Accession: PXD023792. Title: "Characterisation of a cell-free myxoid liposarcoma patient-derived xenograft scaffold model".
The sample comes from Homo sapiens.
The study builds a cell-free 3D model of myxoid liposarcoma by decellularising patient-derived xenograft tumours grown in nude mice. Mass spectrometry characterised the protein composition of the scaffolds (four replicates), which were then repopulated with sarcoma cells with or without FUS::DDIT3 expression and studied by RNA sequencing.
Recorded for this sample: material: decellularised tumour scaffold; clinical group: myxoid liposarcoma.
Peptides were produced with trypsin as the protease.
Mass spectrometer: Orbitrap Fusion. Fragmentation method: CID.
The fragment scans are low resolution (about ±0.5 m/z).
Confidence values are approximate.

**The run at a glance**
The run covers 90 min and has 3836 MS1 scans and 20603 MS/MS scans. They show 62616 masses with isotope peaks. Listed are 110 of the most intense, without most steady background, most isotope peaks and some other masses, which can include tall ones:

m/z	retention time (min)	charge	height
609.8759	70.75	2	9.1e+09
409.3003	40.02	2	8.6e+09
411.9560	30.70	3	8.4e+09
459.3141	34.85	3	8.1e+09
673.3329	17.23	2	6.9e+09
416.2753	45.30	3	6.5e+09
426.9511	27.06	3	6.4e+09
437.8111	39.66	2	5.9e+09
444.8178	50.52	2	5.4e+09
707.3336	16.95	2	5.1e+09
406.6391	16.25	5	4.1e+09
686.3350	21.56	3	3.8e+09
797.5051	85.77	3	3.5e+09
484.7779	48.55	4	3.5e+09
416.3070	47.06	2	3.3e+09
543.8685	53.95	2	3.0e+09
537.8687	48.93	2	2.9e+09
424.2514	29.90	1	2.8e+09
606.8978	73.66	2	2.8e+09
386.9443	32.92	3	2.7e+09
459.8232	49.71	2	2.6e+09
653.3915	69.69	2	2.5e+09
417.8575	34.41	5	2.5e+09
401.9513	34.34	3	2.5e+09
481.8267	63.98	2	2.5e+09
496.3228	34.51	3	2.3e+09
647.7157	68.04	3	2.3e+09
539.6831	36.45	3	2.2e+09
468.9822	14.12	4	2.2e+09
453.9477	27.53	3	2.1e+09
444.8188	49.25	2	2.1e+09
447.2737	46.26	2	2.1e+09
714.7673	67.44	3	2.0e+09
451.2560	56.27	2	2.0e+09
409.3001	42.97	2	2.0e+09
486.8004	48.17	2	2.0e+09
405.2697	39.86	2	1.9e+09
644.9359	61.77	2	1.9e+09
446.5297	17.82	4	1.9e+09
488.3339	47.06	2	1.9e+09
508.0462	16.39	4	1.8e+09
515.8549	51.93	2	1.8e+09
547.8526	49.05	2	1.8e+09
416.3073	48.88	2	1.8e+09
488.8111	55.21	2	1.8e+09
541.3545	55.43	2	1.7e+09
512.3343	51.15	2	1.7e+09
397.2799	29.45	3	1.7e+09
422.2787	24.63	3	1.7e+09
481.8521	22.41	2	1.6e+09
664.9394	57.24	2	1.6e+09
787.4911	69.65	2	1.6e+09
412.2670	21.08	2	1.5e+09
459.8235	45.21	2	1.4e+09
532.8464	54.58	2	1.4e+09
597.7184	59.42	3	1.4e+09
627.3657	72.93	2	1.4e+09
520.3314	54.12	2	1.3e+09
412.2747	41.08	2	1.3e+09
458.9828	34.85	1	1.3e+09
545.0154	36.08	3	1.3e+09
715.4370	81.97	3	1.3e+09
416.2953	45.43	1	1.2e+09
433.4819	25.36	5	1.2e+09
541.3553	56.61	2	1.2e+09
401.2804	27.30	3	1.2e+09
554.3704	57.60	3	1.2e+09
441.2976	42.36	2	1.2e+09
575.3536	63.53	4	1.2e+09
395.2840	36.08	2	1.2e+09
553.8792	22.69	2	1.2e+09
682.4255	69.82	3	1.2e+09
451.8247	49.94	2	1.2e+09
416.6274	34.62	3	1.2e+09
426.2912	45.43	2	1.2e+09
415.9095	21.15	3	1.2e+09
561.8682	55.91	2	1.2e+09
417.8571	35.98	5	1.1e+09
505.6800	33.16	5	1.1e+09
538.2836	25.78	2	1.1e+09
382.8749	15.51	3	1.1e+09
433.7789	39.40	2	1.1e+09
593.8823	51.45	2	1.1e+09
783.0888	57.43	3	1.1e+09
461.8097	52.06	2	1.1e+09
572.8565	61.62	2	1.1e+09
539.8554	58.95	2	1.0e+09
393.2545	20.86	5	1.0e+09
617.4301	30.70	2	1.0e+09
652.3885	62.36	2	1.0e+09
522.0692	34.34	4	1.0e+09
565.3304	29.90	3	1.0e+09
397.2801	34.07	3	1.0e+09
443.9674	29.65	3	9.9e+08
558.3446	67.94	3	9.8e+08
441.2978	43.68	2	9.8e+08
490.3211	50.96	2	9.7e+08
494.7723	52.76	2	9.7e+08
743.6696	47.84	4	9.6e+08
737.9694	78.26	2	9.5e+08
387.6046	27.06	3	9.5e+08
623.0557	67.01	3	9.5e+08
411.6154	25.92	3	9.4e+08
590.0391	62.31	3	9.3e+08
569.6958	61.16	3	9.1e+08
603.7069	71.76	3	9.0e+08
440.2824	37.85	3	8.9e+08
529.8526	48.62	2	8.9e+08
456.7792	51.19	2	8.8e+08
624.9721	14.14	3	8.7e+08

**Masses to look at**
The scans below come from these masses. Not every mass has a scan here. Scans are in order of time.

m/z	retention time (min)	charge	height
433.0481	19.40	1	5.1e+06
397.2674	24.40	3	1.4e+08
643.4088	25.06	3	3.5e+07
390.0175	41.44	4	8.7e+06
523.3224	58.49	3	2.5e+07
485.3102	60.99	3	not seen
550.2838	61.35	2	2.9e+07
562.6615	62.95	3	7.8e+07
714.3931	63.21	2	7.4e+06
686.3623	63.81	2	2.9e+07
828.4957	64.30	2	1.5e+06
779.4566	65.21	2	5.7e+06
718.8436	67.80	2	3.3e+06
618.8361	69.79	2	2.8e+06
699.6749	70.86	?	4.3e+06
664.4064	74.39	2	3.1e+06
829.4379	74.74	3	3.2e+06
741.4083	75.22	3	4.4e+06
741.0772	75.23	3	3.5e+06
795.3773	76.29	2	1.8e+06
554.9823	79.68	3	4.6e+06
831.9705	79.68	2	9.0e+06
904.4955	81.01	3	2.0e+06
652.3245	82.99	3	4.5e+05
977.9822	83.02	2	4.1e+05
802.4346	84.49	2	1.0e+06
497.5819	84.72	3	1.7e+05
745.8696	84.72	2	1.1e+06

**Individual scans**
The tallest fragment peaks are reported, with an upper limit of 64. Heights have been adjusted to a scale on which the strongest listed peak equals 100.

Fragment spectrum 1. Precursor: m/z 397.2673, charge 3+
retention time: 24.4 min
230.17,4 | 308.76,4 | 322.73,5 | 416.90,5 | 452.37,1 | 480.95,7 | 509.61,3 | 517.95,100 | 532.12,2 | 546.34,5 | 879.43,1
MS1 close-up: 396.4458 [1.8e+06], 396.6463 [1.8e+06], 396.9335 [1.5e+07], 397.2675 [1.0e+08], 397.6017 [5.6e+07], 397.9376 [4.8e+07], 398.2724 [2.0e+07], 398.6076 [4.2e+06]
Ions assigned: none
Ranking: unknown

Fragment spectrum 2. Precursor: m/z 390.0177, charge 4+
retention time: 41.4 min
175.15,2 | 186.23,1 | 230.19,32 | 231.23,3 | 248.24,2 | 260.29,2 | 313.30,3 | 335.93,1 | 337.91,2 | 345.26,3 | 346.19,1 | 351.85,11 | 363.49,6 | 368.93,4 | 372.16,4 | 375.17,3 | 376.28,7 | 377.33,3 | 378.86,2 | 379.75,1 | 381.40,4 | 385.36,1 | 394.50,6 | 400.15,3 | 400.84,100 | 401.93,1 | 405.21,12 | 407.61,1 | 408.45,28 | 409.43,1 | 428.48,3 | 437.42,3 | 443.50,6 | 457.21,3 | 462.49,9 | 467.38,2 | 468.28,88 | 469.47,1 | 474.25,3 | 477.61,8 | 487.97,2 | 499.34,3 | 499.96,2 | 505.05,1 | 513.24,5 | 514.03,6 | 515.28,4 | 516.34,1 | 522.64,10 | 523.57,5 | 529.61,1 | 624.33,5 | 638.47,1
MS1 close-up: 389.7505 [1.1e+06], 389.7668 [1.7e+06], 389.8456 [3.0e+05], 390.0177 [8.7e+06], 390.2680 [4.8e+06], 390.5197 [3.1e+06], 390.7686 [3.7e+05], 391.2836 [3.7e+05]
Ions assigned:
y1 +K[TMT6plex] 376.28
y5^2 428.48
y6^3 +K[TMT6plex] 405.21
b1 +[TMT6plex]-D 345.26
b2^2 +K[TMT6plex] 351.85
b3^2 +I 408.45
Ranking: {"[TMT6plex]-DK[TMT6plex]IPIRK[TMT6plex]": "95%"}

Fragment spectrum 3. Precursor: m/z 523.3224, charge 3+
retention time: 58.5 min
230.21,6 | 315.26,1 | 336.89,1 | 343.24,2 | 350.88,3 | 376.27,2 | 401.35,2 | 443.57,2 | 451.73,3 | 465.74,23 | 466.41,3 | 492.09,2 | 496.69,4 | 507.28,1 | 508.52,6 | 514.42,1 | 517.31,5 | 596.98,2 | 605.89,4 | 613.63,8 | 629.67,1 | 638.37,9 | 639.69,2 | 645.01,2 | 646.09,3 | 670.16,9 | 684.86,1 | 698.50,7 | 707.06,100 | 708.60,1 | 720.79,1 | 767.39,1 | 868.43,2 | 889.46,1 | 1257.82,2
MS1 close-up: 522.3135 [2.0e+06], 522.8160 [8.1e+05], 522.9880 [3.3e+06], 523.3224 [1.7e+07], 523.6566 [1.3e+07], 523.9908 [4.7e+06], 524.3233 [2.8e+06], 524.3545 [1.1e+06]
Ions assigned:
y1 +K[TMT6plex] 376.27
y3 +LC[Methylthio] 638.37
y4 +E 767.39
y5 +T 868.43
y6^2 +K[TMT6plex] 613.63
b2^2 +[TMT6plex]-IK[TMT6plex] 350.88
b3^2 +T 401.35
b4^2 +E 465.74
prec-H2O^3 517.31
Ranking: {"[TMT6plex]-IK[TMT6plex]TELC[Methylthio]K[TMT6plex]": "99%"}

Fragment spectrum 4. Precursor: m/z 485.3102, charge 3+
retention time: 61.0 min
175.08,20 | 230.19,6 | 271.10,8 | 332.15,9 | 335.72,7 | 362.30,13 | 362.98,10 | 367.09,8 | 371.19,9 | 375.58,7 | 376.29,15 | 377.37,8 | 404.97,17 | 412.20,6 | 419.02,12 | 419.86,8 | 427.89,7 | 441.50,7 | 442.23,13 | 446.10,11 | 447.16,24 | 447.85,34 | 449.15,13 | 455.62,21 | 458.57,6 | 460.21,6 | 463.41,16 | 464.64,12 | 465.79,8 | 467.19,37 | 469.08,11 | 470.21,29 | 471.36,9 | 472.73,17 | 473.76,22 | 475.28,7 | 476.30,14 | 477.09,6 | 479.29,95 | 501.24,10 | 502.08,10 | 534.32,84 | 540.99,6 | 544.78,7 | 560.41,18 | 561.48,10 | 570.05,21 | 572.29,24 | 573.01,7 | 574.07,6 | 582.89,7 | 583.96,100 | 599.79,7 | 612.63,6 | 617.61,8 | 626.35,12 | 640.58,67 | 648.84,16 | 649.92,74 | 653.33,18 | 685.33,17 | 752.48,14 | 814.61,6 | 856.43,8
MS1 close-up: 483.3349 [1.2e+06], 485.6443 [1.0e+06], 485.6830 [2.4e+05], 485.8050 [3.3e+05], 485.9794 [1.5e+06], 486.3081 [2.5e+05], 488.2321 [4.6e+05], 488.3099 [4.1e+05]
Ions assigned:
y1 +R 175.08
y4 +NVI 501.24
y5 +A 572.29
y6 +L 685.33
b4^2 335.72
b6^2 +VL 442.23
b8^2 +AN 534.32
b9^2 +V 583.96
b10^2 +I 640.58
y2-NH3 271.10
b4-NH3 653.33
b5-H2O^2 376.29
prec-H2O^3 479.29
Ranking: {"[TMT6plex]-GRLNVLANVIR": "98%"}

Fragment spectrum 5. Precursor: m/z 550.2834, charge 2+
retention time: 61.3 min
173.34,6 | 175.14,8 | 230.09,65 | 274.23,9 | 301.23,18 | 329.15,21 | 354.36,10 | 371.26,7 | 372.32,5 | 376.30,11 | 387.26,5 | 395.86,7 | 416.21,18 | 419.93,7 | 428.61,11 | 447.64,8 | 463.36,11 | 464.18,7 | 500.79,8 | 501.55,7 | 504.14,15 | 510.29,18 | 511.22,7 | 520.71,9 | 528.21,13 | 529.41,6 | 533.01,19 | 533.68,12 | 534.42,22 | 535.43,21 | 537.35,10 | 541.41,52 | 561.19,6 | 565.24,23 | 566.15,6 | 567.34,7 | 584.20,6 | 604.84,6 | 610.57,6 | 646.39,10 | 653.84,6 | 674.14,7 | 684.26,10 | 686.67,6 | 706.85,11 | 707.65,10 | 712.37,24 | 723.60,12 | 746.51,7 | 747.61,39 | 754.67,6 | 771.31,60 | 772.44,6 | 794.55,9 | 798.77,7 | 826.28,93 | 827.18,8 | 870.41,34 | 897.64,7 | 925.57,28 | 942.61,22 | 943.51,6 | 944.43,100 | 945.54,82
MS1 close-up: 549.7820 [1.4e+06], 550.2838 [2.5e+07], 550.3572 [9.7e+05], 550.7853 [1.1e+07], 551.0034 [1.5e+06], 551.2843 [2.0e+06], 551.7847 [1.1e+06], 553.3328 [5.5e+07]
Ions assigned:
y1 +R 175.14
y2 +V 274.23
y5 +C[Methylthio]FN 684.26
y6 +S 771.31
b1 +[TMT6plex]-V 329.15
b2 +S 416.21
b3 +C[Methylthio] 565.24
b4 +F 712.37
b5 +N 826.28
b6 +V 925.57
y3-NH3 371.26
a1 301.23
a3 537.35
prec-H2O^2 541.41
b3 iso1 566.15
y6 iso1 772.44
b5 iso1 827.18
Ranking: {"[TMT6plex]-VSC[Methylthio]FNVR": "99%"}

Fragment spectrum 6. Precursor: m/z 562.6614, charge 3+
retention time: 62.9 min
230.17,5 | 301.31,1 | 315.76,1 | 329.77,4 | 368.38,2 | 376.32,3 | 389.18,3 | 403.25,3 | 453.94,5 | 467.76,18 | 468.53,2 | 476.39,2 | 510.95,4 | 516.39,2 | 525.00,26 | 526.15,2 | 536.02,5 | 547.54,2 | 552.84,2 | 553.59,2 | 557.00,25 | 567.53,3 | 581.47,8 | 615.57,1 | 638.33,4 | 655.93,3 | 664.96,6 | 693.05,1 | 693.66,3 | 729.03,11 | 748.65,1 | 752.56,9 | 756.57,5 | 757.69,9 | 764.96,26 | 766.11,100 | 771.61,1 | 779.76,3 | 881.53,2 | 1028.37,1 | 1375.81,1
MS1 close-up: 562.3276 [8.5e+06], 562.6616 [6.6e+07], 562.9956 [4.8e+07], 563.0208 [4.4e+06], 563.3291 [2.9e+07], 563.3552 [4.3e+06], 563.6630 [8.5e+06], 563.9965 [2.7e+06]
Ions assigned:
y1 +K[TMT6plex] 376.32
y3 +LC[Methylthio] 638.33
y4 +N 752.56
y5 +E 881.53
y7^2 +K[TMT6plex]F 693.66
b1 +[TMT6plex]-A 301.31
b2^2 +K[TMT6plex] 329.77
b3^2 +F 403.25
b4^2 +E 467.76
b5^2 +N 525.00
b6^2 +L 581.47
b7^2 +C[Methylthio] 655.93
prec-H2O^3 557.00
Ranking: {"[TMT6plex]-AK[TMT6plex]FENLC[Methylthio]K[TMT6plex]": "99%"}

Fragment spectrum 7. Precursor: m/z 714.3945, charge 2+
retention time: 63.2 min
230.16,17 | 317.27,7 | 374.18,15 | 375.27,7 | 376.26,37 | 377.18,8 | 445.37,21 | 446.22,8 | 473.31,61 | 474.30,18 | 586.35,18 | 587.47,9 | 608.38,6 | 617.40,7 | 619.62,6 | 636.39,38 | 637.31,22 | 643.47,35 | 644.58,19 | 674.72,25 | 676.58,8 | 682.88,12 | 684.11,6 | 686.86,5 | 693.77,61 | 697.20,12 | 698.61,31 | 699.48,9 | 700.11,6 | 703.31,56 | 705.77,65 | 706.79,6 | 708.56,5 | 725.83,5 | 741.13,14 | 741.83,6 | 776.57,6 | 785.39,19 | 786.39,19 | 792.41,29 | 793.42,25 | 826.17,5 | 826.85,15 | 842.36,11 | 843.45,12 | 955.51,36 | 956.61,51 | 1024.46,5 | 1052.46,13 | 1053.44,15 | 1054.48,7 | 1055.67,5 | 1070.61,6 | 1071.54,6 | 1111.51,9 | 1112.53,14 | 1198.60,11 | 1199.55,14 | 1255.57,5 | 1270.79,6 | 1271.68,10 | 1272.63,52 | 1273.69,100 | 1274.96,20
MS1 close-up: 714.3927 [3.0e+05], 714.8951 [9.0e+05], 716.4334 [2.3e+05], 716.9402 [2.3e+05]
Ions assigned:
y1 +K[TMT6plex] 376.26
y3 +PL 586.35
y4 +G 643.47
y5 +C[Methylthio] 792.41
y6 +Y 955.51
y8 +GV 1111.51
b1 +[TMT6plex]-S 317.27
b2 +G 374.18
b3 +V 473.31
b4 +Y 636.39
b5 +C[Methylthio] 785.39
b6 +G 842.36
b8 +PL 1052.46
a3 445.37
a4 608.38
a8 1024.46
prec-H2O^2 705.77
y1 iso1 377.18
b3 iso1 474.30
y3 iso1 587.47
y4 iso1 644.58
Ranking: {"[TMT6plex]-SGVYC[Methylthio]GPLK[TMT6plex]": "99%"}

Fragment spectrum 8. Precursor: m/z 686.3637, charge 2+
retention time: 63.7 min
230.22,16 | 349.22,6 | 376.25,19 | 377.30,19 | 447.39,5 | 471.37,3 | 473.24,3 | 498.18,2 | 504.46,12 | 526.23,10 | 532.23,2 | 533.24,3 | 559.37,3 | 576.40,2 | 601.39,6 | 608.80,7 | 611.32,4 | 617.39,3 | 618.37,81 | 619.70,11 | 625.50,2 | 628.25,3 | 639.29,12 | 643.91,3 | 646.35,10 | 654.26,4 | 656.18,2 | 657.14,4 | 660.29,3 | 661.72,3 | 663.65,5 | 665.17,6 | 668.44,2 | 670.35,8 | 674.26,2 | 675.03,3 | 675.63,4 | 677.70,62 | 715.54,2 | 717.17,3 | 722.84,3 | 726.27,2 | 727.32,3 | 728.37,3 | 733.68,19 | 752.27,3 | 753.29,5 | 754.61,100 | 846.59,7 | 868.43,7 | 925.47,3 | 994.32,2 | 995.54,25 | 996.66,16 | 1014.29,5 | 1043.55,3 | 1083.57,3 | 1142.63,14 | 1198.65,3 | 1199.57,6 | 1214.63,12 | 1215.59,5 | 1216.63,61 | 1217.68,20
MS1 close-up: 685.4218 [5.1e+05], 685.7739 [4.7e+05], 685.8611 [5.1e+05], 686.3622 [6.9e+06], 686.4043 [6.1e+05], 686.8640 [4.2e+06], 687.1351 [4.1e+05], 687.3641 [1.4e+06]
Ions assigned:
y1 +K[TMT6plex] 376.25
y2 +A 447.39
y3 +G 504.46
y4 +N 618.37
y5 +D 733.68
y6 +L 846.59
y7 +C[Methylthio] 995.54
b1 +[TMT6plex]-F 377.30
b2 +C[Methylthio] 526.23
b3 +L 639.29
b4 +D 754.61
b5 +N 868.43
b6 +G 925.47
y4-NH3 601.39
y5-H2O 715.54
a1 349.22
a3 611.32
prec-H2O^2 677.70
y7 iso1 996.66
Ranking: {"[TMT6plex]-FC[Methylthio]LDNGAK[TMT6plex]": "99%"}

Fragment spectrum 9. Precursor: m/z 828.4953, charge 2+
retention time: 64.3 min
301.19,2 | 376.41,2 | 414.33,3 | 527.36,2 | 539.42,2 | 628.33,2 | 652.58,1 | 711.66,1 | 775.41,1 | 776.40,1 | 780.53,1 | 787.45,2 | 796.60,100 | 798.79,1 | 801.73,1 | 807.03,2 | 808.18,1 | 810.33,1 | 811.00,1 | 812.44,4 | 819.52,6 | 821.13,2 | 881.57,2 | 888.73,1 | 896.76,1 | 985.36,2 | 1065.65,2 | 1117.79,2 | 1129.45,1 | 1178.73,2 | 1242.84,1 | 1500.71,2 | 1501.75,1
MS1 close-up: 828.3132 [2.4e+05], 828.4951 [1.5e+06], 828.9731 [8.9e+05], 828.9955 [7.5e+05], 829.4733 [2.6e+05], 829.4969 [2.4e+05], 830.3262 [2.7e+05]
Ions assigned:
y1 +K[TMT6plex] 376.41
y2 +Y 539.42
y4 +QL 780.53
y5 +T 881.57
b1 +[TMT6plex]-A 301.19
b2 +I 414.33
prec-H2O^2 819.52
Ranking: {"[TMT6plex]-AILTM[Oxidation]TQLYK[TMT6plex]": "90%"}

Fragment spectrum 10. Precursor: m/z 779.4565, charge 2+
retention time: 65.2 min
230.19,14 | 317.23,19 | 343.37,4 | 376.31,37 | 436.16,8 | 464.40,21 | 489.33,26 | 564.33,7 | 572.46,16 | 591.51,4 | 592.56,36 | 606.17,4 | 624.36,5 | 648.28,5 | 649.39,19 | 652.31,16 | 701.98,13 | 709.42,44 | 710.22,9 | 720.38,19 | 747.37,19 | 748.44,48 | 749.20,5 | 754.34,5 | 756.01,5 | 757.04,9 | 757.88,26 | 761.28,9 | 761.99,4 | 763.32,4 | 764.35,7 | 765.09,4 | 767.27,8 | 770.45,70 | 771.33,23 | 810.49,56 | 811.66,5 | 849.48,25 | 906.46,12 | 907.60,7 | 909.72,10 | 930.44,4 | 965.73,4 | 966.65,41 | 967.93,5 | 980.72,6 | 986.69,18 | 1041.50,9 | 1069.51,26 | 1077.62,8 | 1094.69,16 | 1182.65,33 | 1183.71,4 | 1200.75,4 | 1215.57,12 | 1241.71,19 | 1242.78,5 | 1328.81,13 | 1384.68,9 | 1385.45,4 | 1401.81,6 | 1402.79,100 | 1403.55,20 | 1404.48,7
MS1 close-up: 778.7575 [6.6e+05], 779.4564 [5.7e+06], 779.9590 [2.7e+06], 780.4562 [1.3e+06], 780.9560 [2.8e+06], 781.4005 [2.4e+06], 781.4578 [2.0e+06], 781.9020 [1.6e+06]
Ions assigned:
y1 +K[TMT6plex] 376.31
y2 +L 489.33
y3 +Y 652.31
y4 +G 709.42
y5 +T 810.49
y6 +V 909.72
y7 +G 966.65
y8 +Q 1094.69
y9 +F 1241.71
b1 +[TMT6plex]-S 317.23
b2 +F 464.40
b4 +QG 649.39
b5 +V 748.44
b6 +T 849.48
b7 +G 906.46
b8 +Y 1069.51
b9 +L 1182.65
y8-NH3 1077.62
a2 436.16
a3 564.33
prec-H2O^2 770.45
y5 iso1 811.66
b7 iso1 907.60
b9 iso1 1183.71
y9 iso1 1242.78
Ranking: {"[TMT6plex]-SFQGVTGYLK[TMT6plex]": "99%"}

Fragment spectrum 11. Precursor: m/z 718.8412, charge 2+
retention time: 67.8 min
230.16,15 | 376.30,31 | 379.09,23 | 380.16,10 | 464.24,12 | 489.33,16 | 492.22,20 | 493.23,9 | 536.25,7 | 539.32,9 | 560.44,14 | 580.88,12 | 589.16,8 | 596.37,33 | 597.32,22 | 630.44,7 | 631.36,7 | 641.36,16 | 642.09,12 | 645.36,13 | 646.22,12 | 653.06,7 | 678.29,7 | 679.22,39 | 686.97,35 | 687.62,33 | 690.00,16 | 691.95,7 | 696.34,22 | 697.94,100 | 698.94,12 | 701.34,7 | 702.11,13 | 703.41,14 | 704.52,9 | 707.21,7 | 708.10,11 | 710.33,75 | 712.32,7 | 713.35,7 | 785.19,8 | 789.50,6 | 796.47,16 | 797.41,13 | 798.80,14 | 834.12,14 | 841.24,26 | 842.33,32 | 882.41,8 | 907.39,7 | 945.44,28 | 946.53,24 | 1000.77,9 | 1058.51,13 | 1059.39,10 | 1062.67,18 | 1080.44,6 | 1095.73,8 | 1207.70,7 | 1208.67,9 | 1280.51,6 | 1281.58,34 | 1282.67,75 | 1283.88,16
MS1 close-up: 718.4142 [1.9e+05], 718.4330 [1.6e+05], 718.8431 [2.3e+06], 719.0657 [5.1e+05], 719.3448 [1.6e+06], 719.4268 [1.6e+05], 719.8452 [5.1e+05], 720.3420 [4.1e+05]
Ions assigned:
y1 +K[TMT6plex] 376.30
y2 +Y 539.32
y3 +G 596.37
y5 +AE 796.47
y6 +C[Methylthio] 945.44
y7 +I 1058.51
b1 +[TMT6plex]-C[Methylthio] 379.09
b2 +I 492.22
b3 +C[Methylthio] 641.36
b4 +A 712.32
b5 +E 841.24
a2 464.24
prec-H2O^2 710.33
b2 iso1 493.23
y7 iso1 1059.39
Ranking: {"[TMT6plex]-C[Methylthio]IC[Methylthio]AEGYK[TMT6plex]": "99%"}

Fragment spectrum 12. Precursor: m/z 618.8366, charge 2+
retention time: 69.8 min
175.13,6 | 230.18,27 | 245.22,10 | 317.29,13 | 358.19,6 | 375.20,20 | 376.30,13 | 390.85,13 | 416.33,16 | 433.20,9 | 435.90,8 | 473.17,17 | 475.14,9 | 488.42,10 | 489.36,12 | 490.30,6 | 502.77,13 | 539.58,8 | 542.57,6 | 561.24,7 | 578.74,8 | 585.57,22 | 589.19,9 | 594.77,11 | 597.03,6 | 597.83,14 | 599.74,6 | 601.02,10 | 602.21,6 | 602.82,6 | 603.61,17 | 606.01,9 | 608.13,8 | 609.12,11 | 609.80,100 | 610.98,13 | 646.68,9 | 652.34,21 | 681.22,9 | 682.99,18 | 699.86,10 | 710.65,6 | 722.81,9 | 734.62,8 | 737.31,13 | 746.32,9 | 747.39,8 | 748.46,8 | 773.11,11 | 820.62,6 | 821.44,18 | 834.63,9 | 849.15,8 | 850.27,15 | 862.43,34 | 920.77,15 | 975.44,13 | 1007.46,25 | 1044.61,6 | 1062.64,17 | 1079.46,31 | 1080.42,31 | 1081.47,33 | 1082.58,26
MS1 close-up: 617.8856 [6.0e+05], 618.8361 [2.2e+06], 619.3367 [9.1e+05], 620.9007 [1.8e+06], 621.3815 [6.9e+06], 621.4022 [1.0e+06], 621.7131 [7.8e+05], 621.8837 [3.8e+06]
Ions assigned:
y1 +R 175.13
y3 +LS 375.20
y4 +L 488.42
y7 +SC[Methylthio]P 821.44
b1 +[TMT6plex]-S 317.29
b2 +V 416.33
b4 +SC[Methylthio] 652.34
b6 +PL 862.43
b7 +L 975.44
b8 +S 1062.64
y3-NH3 358.19
b8-H2O 1044.61
prec-H2O^2 609.80
Ranking: {"[TMT6plex]-SVSC[Methylthio]PLLSR": "99%"}

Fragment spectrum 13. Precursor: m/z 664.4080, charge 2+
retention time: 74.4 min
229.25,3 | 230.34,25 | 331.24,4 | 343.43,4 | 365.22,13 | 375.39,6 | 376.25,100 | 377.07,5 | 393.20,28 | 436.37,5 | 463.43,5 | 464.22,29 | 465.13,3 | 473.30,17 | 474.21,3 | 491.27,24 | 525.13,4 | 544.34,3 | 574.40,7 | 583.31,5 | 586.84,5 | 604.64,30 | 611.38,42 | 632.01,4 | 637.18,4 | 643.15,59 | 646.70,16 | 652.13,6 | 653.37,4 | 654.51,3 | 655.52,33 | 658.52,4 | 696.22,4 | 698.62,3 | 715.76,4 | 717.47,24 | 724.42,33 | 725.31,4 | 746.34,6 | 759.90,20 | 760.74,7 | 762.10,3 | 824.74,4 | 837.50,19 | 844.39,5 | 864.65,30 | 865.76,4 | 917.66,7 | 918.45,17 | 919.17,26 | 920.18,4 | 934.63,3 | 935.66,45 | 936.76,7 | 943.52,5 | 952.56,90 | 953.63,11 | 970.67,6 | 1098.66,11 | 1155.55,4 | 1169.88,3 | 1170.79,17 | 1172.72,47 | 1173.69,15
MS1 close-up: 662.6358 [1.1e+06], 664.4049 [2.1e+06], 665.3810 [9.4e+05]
Ions assigned:
y1 +K[TMT6plex] 376.25
y2 +D 491.27
y4 +LL 717.47
y5 +F 864.65
y6 +A 935.66
b1 +[TMT6plex]-Y 393.20
b2 +A 464.22
b3 +F 611.38
b4 +L 724.42
b5 +L 837.50
b6 +D 952.56
y2-H2O 473.30
y6-H2O 917.66
y6-NH3 918.45
b6-H2O 934.63
a1 365.22
a2 436.37
a3 583.31
prec-H2O^2 655.52
y1 iso1 377.07
b2 iso1 465.13
b4 iso1 725.31
y5 iso1 865.76
y6 iso1 936.76
b6 iso1 953.63
Ranking: {"[TMT6plex]-YAFLLDK[TMT6plex]": "99%"}

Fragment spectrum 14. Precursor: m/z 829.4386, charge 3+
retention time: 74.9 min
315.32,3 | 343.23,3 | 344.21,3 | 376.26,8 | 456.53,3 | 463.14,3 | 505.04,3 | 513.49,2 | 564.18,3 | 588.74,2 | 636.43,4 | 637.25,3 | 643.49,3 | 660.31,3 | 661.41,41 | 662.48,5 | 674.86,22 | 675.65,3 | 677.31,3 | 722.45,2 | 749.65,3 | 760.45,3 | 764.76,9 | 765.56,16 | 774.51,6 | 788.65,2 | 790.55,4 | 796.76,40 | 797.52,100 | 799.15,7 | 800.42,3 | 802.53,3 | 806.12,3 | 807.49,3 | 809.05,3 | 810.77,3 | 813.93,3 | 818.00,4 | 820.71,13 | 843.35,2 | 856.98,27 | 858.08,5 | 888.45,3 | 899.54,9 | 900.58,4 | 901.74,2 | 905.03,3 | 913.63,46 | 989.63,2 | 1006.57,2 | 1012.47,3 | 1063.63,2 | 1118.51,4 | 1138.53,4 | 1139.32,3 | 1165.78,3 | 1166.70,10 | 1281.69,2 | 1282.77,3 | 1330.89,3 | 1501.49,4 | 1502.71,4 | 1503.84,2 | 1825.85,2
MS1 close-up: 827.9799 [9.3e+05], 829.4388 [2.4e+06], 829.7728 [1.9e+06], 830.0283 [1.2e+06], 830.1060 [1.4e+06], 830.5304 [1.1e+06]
Ions assigned:
y1 +K[TMT6plex] 376.26
y2 +S 463.14
y3 +T 564.18
y4 +P 661.41
y5 +L 774.51
y6 +N 888.45
y8 +C[Methylthio]T 1138.53
b4 760.45
b6 +VF 1006.57
b7 +G 1063.63
b10^2 +IGD 674.86
b11^2 +C[Methylthio] 749.65
b13^2 +TN 856.98
b14 +L 1825.85
b14^2 913.63
b16^2 +PT 1012.47
y4-H2O 643.49
y4 iso1 662.48
Ranking: {"[TMT6plex]-RYPNVFGIGDC[Methylthio]TNLPTSK[TMT6plex]": "99%"}

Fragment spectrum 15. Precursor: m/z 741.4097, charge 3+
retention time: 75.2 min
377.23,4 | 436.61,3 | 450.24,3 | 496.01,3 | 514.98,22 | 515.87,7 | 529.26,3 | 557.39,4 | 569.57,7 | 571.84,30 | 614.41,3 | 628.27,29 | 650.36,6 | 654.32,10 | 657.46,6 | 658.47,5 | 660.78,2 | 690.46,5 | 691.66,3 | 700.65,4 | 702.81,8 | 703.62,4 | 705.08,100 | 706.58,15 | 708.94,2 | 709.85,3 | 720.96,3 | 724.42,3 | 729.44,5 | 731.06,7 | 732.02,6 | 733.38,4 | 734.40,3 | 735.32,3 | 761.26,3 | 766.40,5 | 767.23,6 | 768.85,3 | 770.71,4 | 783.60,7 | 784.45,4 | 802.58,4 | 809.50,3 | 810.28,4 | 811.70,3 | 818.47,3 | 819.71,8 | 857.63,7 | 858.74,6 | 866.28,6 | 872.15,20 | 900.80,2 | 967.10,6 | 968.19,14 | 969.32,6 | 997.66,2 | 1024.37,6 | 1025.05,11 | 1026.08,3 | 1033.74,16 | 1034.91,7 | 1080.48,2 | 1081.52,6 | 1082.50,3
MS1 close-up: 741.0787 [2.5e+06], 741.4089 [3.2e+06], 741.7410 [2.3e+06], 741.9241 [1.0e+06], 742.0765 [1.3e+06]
Ions assigned:
y3 +SDR 377.23
y6 +SLI 690.46
y8 +GA 818.47
y10 +LC[Methylthio] 1080.48
b5^2 514.98
b6^2 +L 571.84
b7^2 +L 628.27
b8^2 +C[Methylthio] 702.81
Ranking: {"[TMT6plex]-K[TMT6plex]SPQELLC[Methylthio]GASLISDR picked at isotope +1": "99%"}

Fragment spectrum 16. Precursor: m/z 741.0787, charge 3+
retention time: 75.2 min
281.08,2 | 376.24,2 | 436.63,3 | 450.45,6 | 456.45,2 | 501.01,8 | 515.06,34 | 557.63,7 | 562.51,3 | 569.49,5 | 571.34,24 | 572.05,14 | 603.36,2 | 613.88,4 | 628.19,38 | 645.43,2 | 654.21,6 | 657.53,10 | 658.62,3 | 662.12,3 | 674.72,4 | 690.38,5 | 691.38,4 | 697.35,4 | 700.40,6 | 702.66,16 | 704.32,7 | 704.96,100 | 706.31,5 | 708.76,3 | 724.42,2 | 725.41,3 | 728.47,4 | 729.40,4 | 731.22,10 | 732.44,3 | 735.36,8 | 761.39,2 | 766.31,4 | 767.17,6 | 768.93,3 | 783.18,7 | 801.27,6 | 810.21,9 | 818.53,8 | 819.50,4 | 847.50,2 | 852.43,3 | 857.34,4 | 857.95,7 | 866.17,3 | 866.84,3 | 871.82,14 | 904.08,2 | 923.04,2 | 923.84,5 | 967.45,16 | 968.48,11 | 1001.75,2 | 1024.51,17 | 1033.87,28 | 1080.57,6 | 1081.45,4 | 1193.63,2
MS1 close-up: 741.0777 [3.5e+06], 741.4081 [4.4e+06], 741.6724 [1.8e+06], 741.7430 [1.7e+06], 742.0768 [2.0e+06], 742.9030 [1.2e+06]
Ions assigned:
y5 603.36
y6 +S 690.38
y7 +A 761.39
y8 +G 818.53
y9 +C[Methylthio] 967.45
y10 +L 1080.57
y11 +L 1193.63
b5^2 515.06
b6^2 +L 571.34
b7^2 +L 628.19
b8^2 +C[Methylthio] 702.66
b9^2 +G 731.22
b11^2 +AS 810.21
b13^2 +LI 923.04
b15^2 +SD 1024.51
b2-NH3 657.53
b2-NH3 iso1 658.62
y8 iso1 819.50
y9 iso1 968.48
y10 iso1 1081.45
Ranking: {"[TMT6plex]-K[TMT6plex]SPQELLC[Methylthio]GASLISDR": "90%"}

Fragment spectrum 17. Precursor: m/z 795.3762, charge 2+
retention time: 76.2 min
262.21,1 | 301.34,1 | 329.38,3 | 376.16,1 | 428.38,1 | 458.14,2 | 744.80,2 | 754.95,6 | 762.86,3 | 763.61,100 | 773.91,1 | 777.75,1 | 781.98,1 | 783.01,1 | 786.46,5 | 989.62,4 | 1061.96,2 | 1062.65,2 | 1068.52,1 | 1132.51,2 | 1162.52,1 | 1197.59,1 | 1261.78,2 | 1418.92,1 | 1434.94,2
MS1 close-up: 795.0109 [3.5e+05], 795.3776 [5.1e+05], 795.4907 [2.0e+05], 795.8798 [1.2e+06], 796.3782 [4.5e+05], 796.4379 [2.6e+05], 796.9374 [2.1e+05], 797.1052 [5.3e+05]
Ions assigned:
y11 1261.78
b1 +[TMT6plex]-V 329.38
b5-H2O 763.61
prec-H2O^2 786.46
Ranking: {"[TMT6plex]-VVC[Methylthio]GM[Oxidation]FGFPGER": "90%"}

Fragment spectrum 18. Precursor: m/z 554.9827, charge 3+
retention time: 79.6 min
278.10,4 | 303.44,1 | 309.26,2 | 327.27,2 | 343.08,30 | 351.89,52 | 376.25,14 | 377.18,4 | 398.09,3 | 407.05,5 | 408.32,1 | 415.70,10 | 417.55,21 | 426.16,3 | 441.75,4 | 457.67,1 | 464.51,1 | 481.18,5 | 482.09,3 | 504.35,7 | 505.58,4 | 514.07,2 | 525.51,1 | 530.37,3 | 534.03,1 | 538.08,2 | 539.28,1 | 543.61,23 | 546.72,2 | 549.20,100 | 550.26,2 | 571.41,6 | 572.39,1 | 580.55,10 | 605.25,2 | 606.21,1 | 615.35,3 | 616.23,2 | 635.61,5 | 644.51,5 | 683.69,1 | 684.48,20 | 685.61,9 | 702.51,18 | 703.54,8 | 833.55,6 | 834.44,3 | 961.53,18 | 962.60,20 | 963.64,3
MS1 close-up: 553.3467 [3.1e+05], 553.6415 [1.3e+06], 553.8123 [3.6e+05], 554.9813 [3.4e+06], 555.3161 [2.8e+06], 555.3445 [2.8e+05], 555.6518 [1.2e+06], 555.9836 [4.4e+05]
Ions assigned:
y1 +K[TMT6plex] 376.25
y2 +Q 504.35
y4 +PT 702.51
y4^2 351.89
y5^2 +Q 415.70
y7^2 +LC[Methylthio] 546.72
b3 +[TMT6plex]-LID 571.41
b4 +L 684.48
b5 +C[Methylthio] 833.55
b5^2 417.55
b6 +Q 961.53
b8^2 +PT 580.55
b9^2 +Q 644.51
b4^2 or b1 343.08
prec-H2O^3 549.20
y1 iso1 377.18
b3 iso1 572.39
b4 iso1 685.61
y4 iso1 703.54
b5 iso1 834.44
Ranking: {"[TMT6plex]-LIDLC[Methylthio]QPTQK[TMT6plex]": "99%"}

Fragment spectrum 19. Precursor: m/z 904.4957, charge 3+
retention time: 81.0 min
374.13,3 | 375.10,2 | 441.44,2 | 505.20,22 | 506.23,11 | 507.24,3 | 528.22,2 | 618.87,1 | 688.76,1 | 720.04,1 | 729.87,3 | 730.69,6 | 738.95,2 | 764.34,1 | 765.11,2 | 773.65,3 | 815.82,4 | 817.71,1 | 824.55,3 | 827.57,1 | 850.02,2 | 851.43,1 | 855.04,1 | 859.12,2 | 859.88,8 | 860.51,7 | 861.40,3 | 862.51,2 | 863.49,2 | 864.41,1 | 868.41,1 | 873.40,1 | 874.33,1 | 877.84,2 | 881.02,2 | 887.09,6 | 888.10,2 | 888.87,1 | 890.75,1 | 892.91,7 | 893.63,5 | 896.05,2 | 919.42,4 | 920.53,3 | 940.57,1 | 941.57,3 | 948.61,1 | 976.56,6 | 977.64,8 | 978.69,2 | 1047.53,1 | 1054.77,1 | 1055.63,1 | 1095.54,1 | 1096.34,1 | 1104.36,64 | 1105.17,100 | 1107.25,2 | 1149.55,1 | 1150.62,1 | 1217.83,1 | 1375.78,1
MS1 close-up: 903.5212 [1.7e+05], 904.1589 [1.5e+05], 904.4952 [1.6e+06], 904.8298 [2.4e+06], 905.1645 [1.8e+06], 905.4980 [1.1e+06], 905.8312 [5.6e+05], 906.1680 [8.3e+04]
Ions assigned: none
Ranking: not identified

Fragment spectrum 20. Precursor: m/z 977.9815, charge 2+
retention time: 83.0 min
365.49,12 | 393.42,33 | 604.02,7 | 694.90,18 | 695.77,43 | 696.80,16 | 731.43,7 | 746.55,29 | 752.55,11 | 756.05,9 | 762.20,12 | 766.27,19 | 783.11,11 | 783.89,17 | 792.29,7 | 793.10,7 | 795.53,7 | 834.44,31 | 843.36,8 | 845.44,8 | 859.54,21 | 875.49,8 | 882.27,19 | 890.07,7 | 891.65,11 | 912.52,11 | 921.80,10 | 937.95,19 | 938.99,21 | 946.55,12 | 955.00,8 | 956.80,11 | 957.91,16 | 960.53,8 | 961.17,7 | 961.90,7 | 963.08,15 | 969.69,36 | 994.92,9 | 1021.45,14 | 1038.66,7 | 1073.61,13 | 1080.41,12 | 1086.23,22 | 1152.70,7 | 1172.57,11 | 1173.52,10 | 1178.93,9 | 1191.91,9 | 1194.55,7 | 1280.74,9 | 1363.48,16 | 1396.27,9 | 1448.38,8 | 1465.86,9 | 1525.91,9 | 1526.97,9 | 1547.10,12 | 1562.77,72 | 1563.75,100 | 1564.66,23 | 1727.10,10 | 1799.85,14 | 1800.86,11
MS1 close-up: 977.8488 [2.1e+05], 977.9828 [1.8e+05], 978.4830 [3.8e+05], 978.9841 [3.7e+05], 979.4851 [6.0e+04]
Ions assigned:
y7 783.11
y8 +V 882.27
y10 +VV 1080.41
y12 +SI 1280.74
y14 +AN 1465.86
y15 +P 1562.77
b1 +[TMT6plex]-Y 393.42
b5 762.20
b6 +I 875.49
b8 +VV 1073.61
b9 +V 1172.57
y7-NH3 766.27
a7 946.55
Ranking: {"[TMT6plex]-YPANSIVVVGGC[Methylthio]PVC[Methylthio]R": "90%"}

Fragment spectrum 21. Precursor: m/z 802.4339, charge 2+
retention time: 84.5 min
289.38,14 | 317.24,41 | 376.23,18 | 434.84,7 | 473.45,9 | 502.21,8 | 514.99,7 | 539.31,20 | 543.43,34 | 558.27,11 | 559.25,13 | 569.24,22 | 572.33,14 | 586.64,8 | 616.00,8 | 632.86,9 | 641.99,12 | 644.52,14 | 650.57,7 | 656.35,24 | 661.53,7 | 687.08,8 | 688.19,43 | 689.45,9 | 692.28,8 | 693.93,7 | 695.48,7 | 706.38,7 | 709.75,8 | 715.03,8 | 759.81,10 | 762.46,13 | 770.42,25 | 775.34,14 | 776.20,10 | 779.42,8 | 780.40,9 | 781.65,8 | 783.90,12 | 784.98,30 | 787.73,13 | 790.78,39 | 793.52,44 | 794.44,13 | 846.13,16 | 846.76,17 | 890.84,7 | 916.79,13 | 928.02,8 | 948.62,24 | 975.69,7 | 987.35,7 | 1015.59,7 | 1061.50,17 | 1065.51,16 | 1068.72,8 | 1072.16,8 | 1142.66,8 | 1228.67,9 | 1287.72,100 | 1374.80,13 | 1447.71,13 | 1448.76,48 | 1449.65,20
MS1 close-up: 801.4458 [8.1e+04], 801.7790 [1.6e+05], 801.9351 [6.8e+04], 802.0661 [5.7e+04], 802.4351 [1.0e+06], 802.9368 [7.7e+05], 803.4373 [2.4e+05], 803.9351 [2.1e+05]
Ions assigned:
y1 +K[TMT6plex] 376.23
y2 +Y 539.31
y3 +C[Methylthio] 688.19
y5 +FL 948.62
y6 +L 1061.50
y8 +PE 1287.72
y8^2 644.52
b1 +[TMT6plex]-S 317.24
b3 +PE 543.43
b4 +L 656.35
b7 +FLC[Methylthio] 1065.51
b8 +Y 1228.67
a1 289.38
prec-H2O^2 793.52
Ranking: {"[TMT6plex]-SPELFLC[Methylthio]YK[TMT6plex]": "98%"}

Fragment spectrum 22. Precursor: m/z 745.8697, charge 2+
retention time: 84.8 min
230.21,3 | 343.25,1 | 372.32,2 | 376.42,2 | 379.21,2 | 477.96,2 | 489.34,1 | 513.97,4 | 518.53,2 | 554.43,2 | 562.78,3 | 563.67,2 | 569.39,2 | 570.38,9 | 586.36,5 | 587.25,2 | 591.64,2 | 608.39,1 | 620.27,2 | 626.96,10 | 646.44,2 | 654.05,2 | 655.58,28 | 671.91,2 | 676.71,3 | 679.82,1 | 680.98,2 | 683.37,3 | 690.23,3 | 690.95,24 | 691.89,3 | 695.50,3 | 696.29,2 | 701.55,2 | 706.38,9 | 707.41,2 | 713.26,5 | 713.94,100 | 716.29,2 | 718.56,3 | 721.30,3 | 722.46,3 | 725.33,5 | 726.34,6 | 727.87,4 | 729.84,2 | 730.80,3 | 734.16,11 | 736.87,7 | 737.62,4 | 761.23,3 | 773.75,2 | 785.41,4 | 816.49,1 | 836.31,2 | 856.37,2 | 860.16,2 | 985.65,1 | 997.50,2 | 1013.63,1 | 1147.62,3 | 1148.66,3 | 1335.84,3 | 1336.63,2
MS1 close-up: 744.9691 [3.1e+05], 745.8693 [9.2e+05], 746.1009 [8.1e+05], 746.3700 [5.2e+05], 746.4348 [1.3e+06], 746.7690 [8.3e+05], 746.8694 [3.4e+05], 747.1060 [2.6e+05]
Ions assigned:
y4 785.41
b4 706.38
prec-H2O^2 736.87
b4 iso1 707.41
Ranking: {"[TMT6plex]-C[Methylthio]VIDIC[Methylthio]M[Oxidation]K[TMT6plex]": "90%"}

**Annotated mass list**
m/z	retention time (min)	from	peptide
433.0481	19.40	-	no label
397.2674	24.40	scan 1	no label
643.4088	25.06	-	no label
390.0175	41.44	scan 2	[TMT6plex]-DK[TMT6plex]IPIRK[TMT6plex]
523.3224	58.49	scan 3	[TMT6plex]-IK[TMT6plex]TELC[Methylthio]K[TMT6plex]
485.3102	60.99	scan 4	[TMT6plex]-GRLNVLANVIR
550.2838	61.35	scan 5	[TMT6plex]-VSC[Methylthio]FNVR
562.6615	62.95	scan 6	[TMT6plex]-AK[TMT6plex]FENLC[Methylthio]K[TMT6plex]
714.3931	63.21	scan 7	[TMT6plex]-SGVYC[Methylthio]GPLK[TMT6plex]
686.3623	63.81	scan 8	[TMT6plex]-FC[Methylthio]LDNGAK[TMT6plex]
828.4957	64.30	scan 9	[TMT6plex]-AILTM[Oxidation]TQLYK[TMT6plex]
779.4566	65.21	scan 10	[TMT6plex]-SFQGVTGYLK[TMT6plex]
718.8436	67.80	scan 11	[TMT6plex]-C[Methylthio]IC[Methylthio]AEGYK[TMT6plex]
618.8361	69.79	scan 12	[TMT6plex]-SVSC[Methylthio]PLLSR
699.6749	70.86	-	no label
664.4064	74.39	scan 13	[TMT6plex]-YAFLLDK[TMT6plex]
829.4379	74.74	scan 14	[TMT6plex]-RYPNVFGIGDC[Methylthio]TNLPTSK[TMT6plex]
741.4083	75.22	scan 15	[TMT6plex]-K[TMT6plex]SPQELLC[Methylthio]GASLISDR picked at isotope +1
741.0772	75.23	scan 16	[TMT6plex]-K[TMT6plex]SPQELLC[Methylthio]GASLISDR
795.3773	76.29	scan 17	[TMT6plex]-VVC[Methylthio]GM[Oxidation]FGFPGER
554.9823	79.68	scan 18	[TMT6plex]-LIDLC[Methylthio]QPTQK[TMT6plex]
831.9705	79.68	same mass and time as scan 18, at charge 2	[TMT6plex]-LIDLC[Methylthio]QPTQK[TMT6plex]
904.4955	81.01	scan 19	no label
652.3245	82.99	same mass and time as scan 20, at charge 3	[TMT6plex]-YPANSIVVVGGC[Methylthio]PVC[Methylthio]R
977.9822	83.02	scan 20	[TMT6plex]-YPANSIVVVGGC[Methylthio]PVC[Methylthio]R
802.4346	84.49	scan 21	[TMT6plex]-SPELFLC[Methylthio]YK[TMT6plex]
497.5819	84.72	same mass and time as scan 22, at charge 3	[TMT6plex]-C[Methylthio]VIDIC[Methylthio]M[Oxidation]K[TMT6plex]
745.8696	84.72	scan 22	[TMT6plex]-C[Methylthio]VIDIC[Methylthio]M[Oxidation]K[TMT6plex]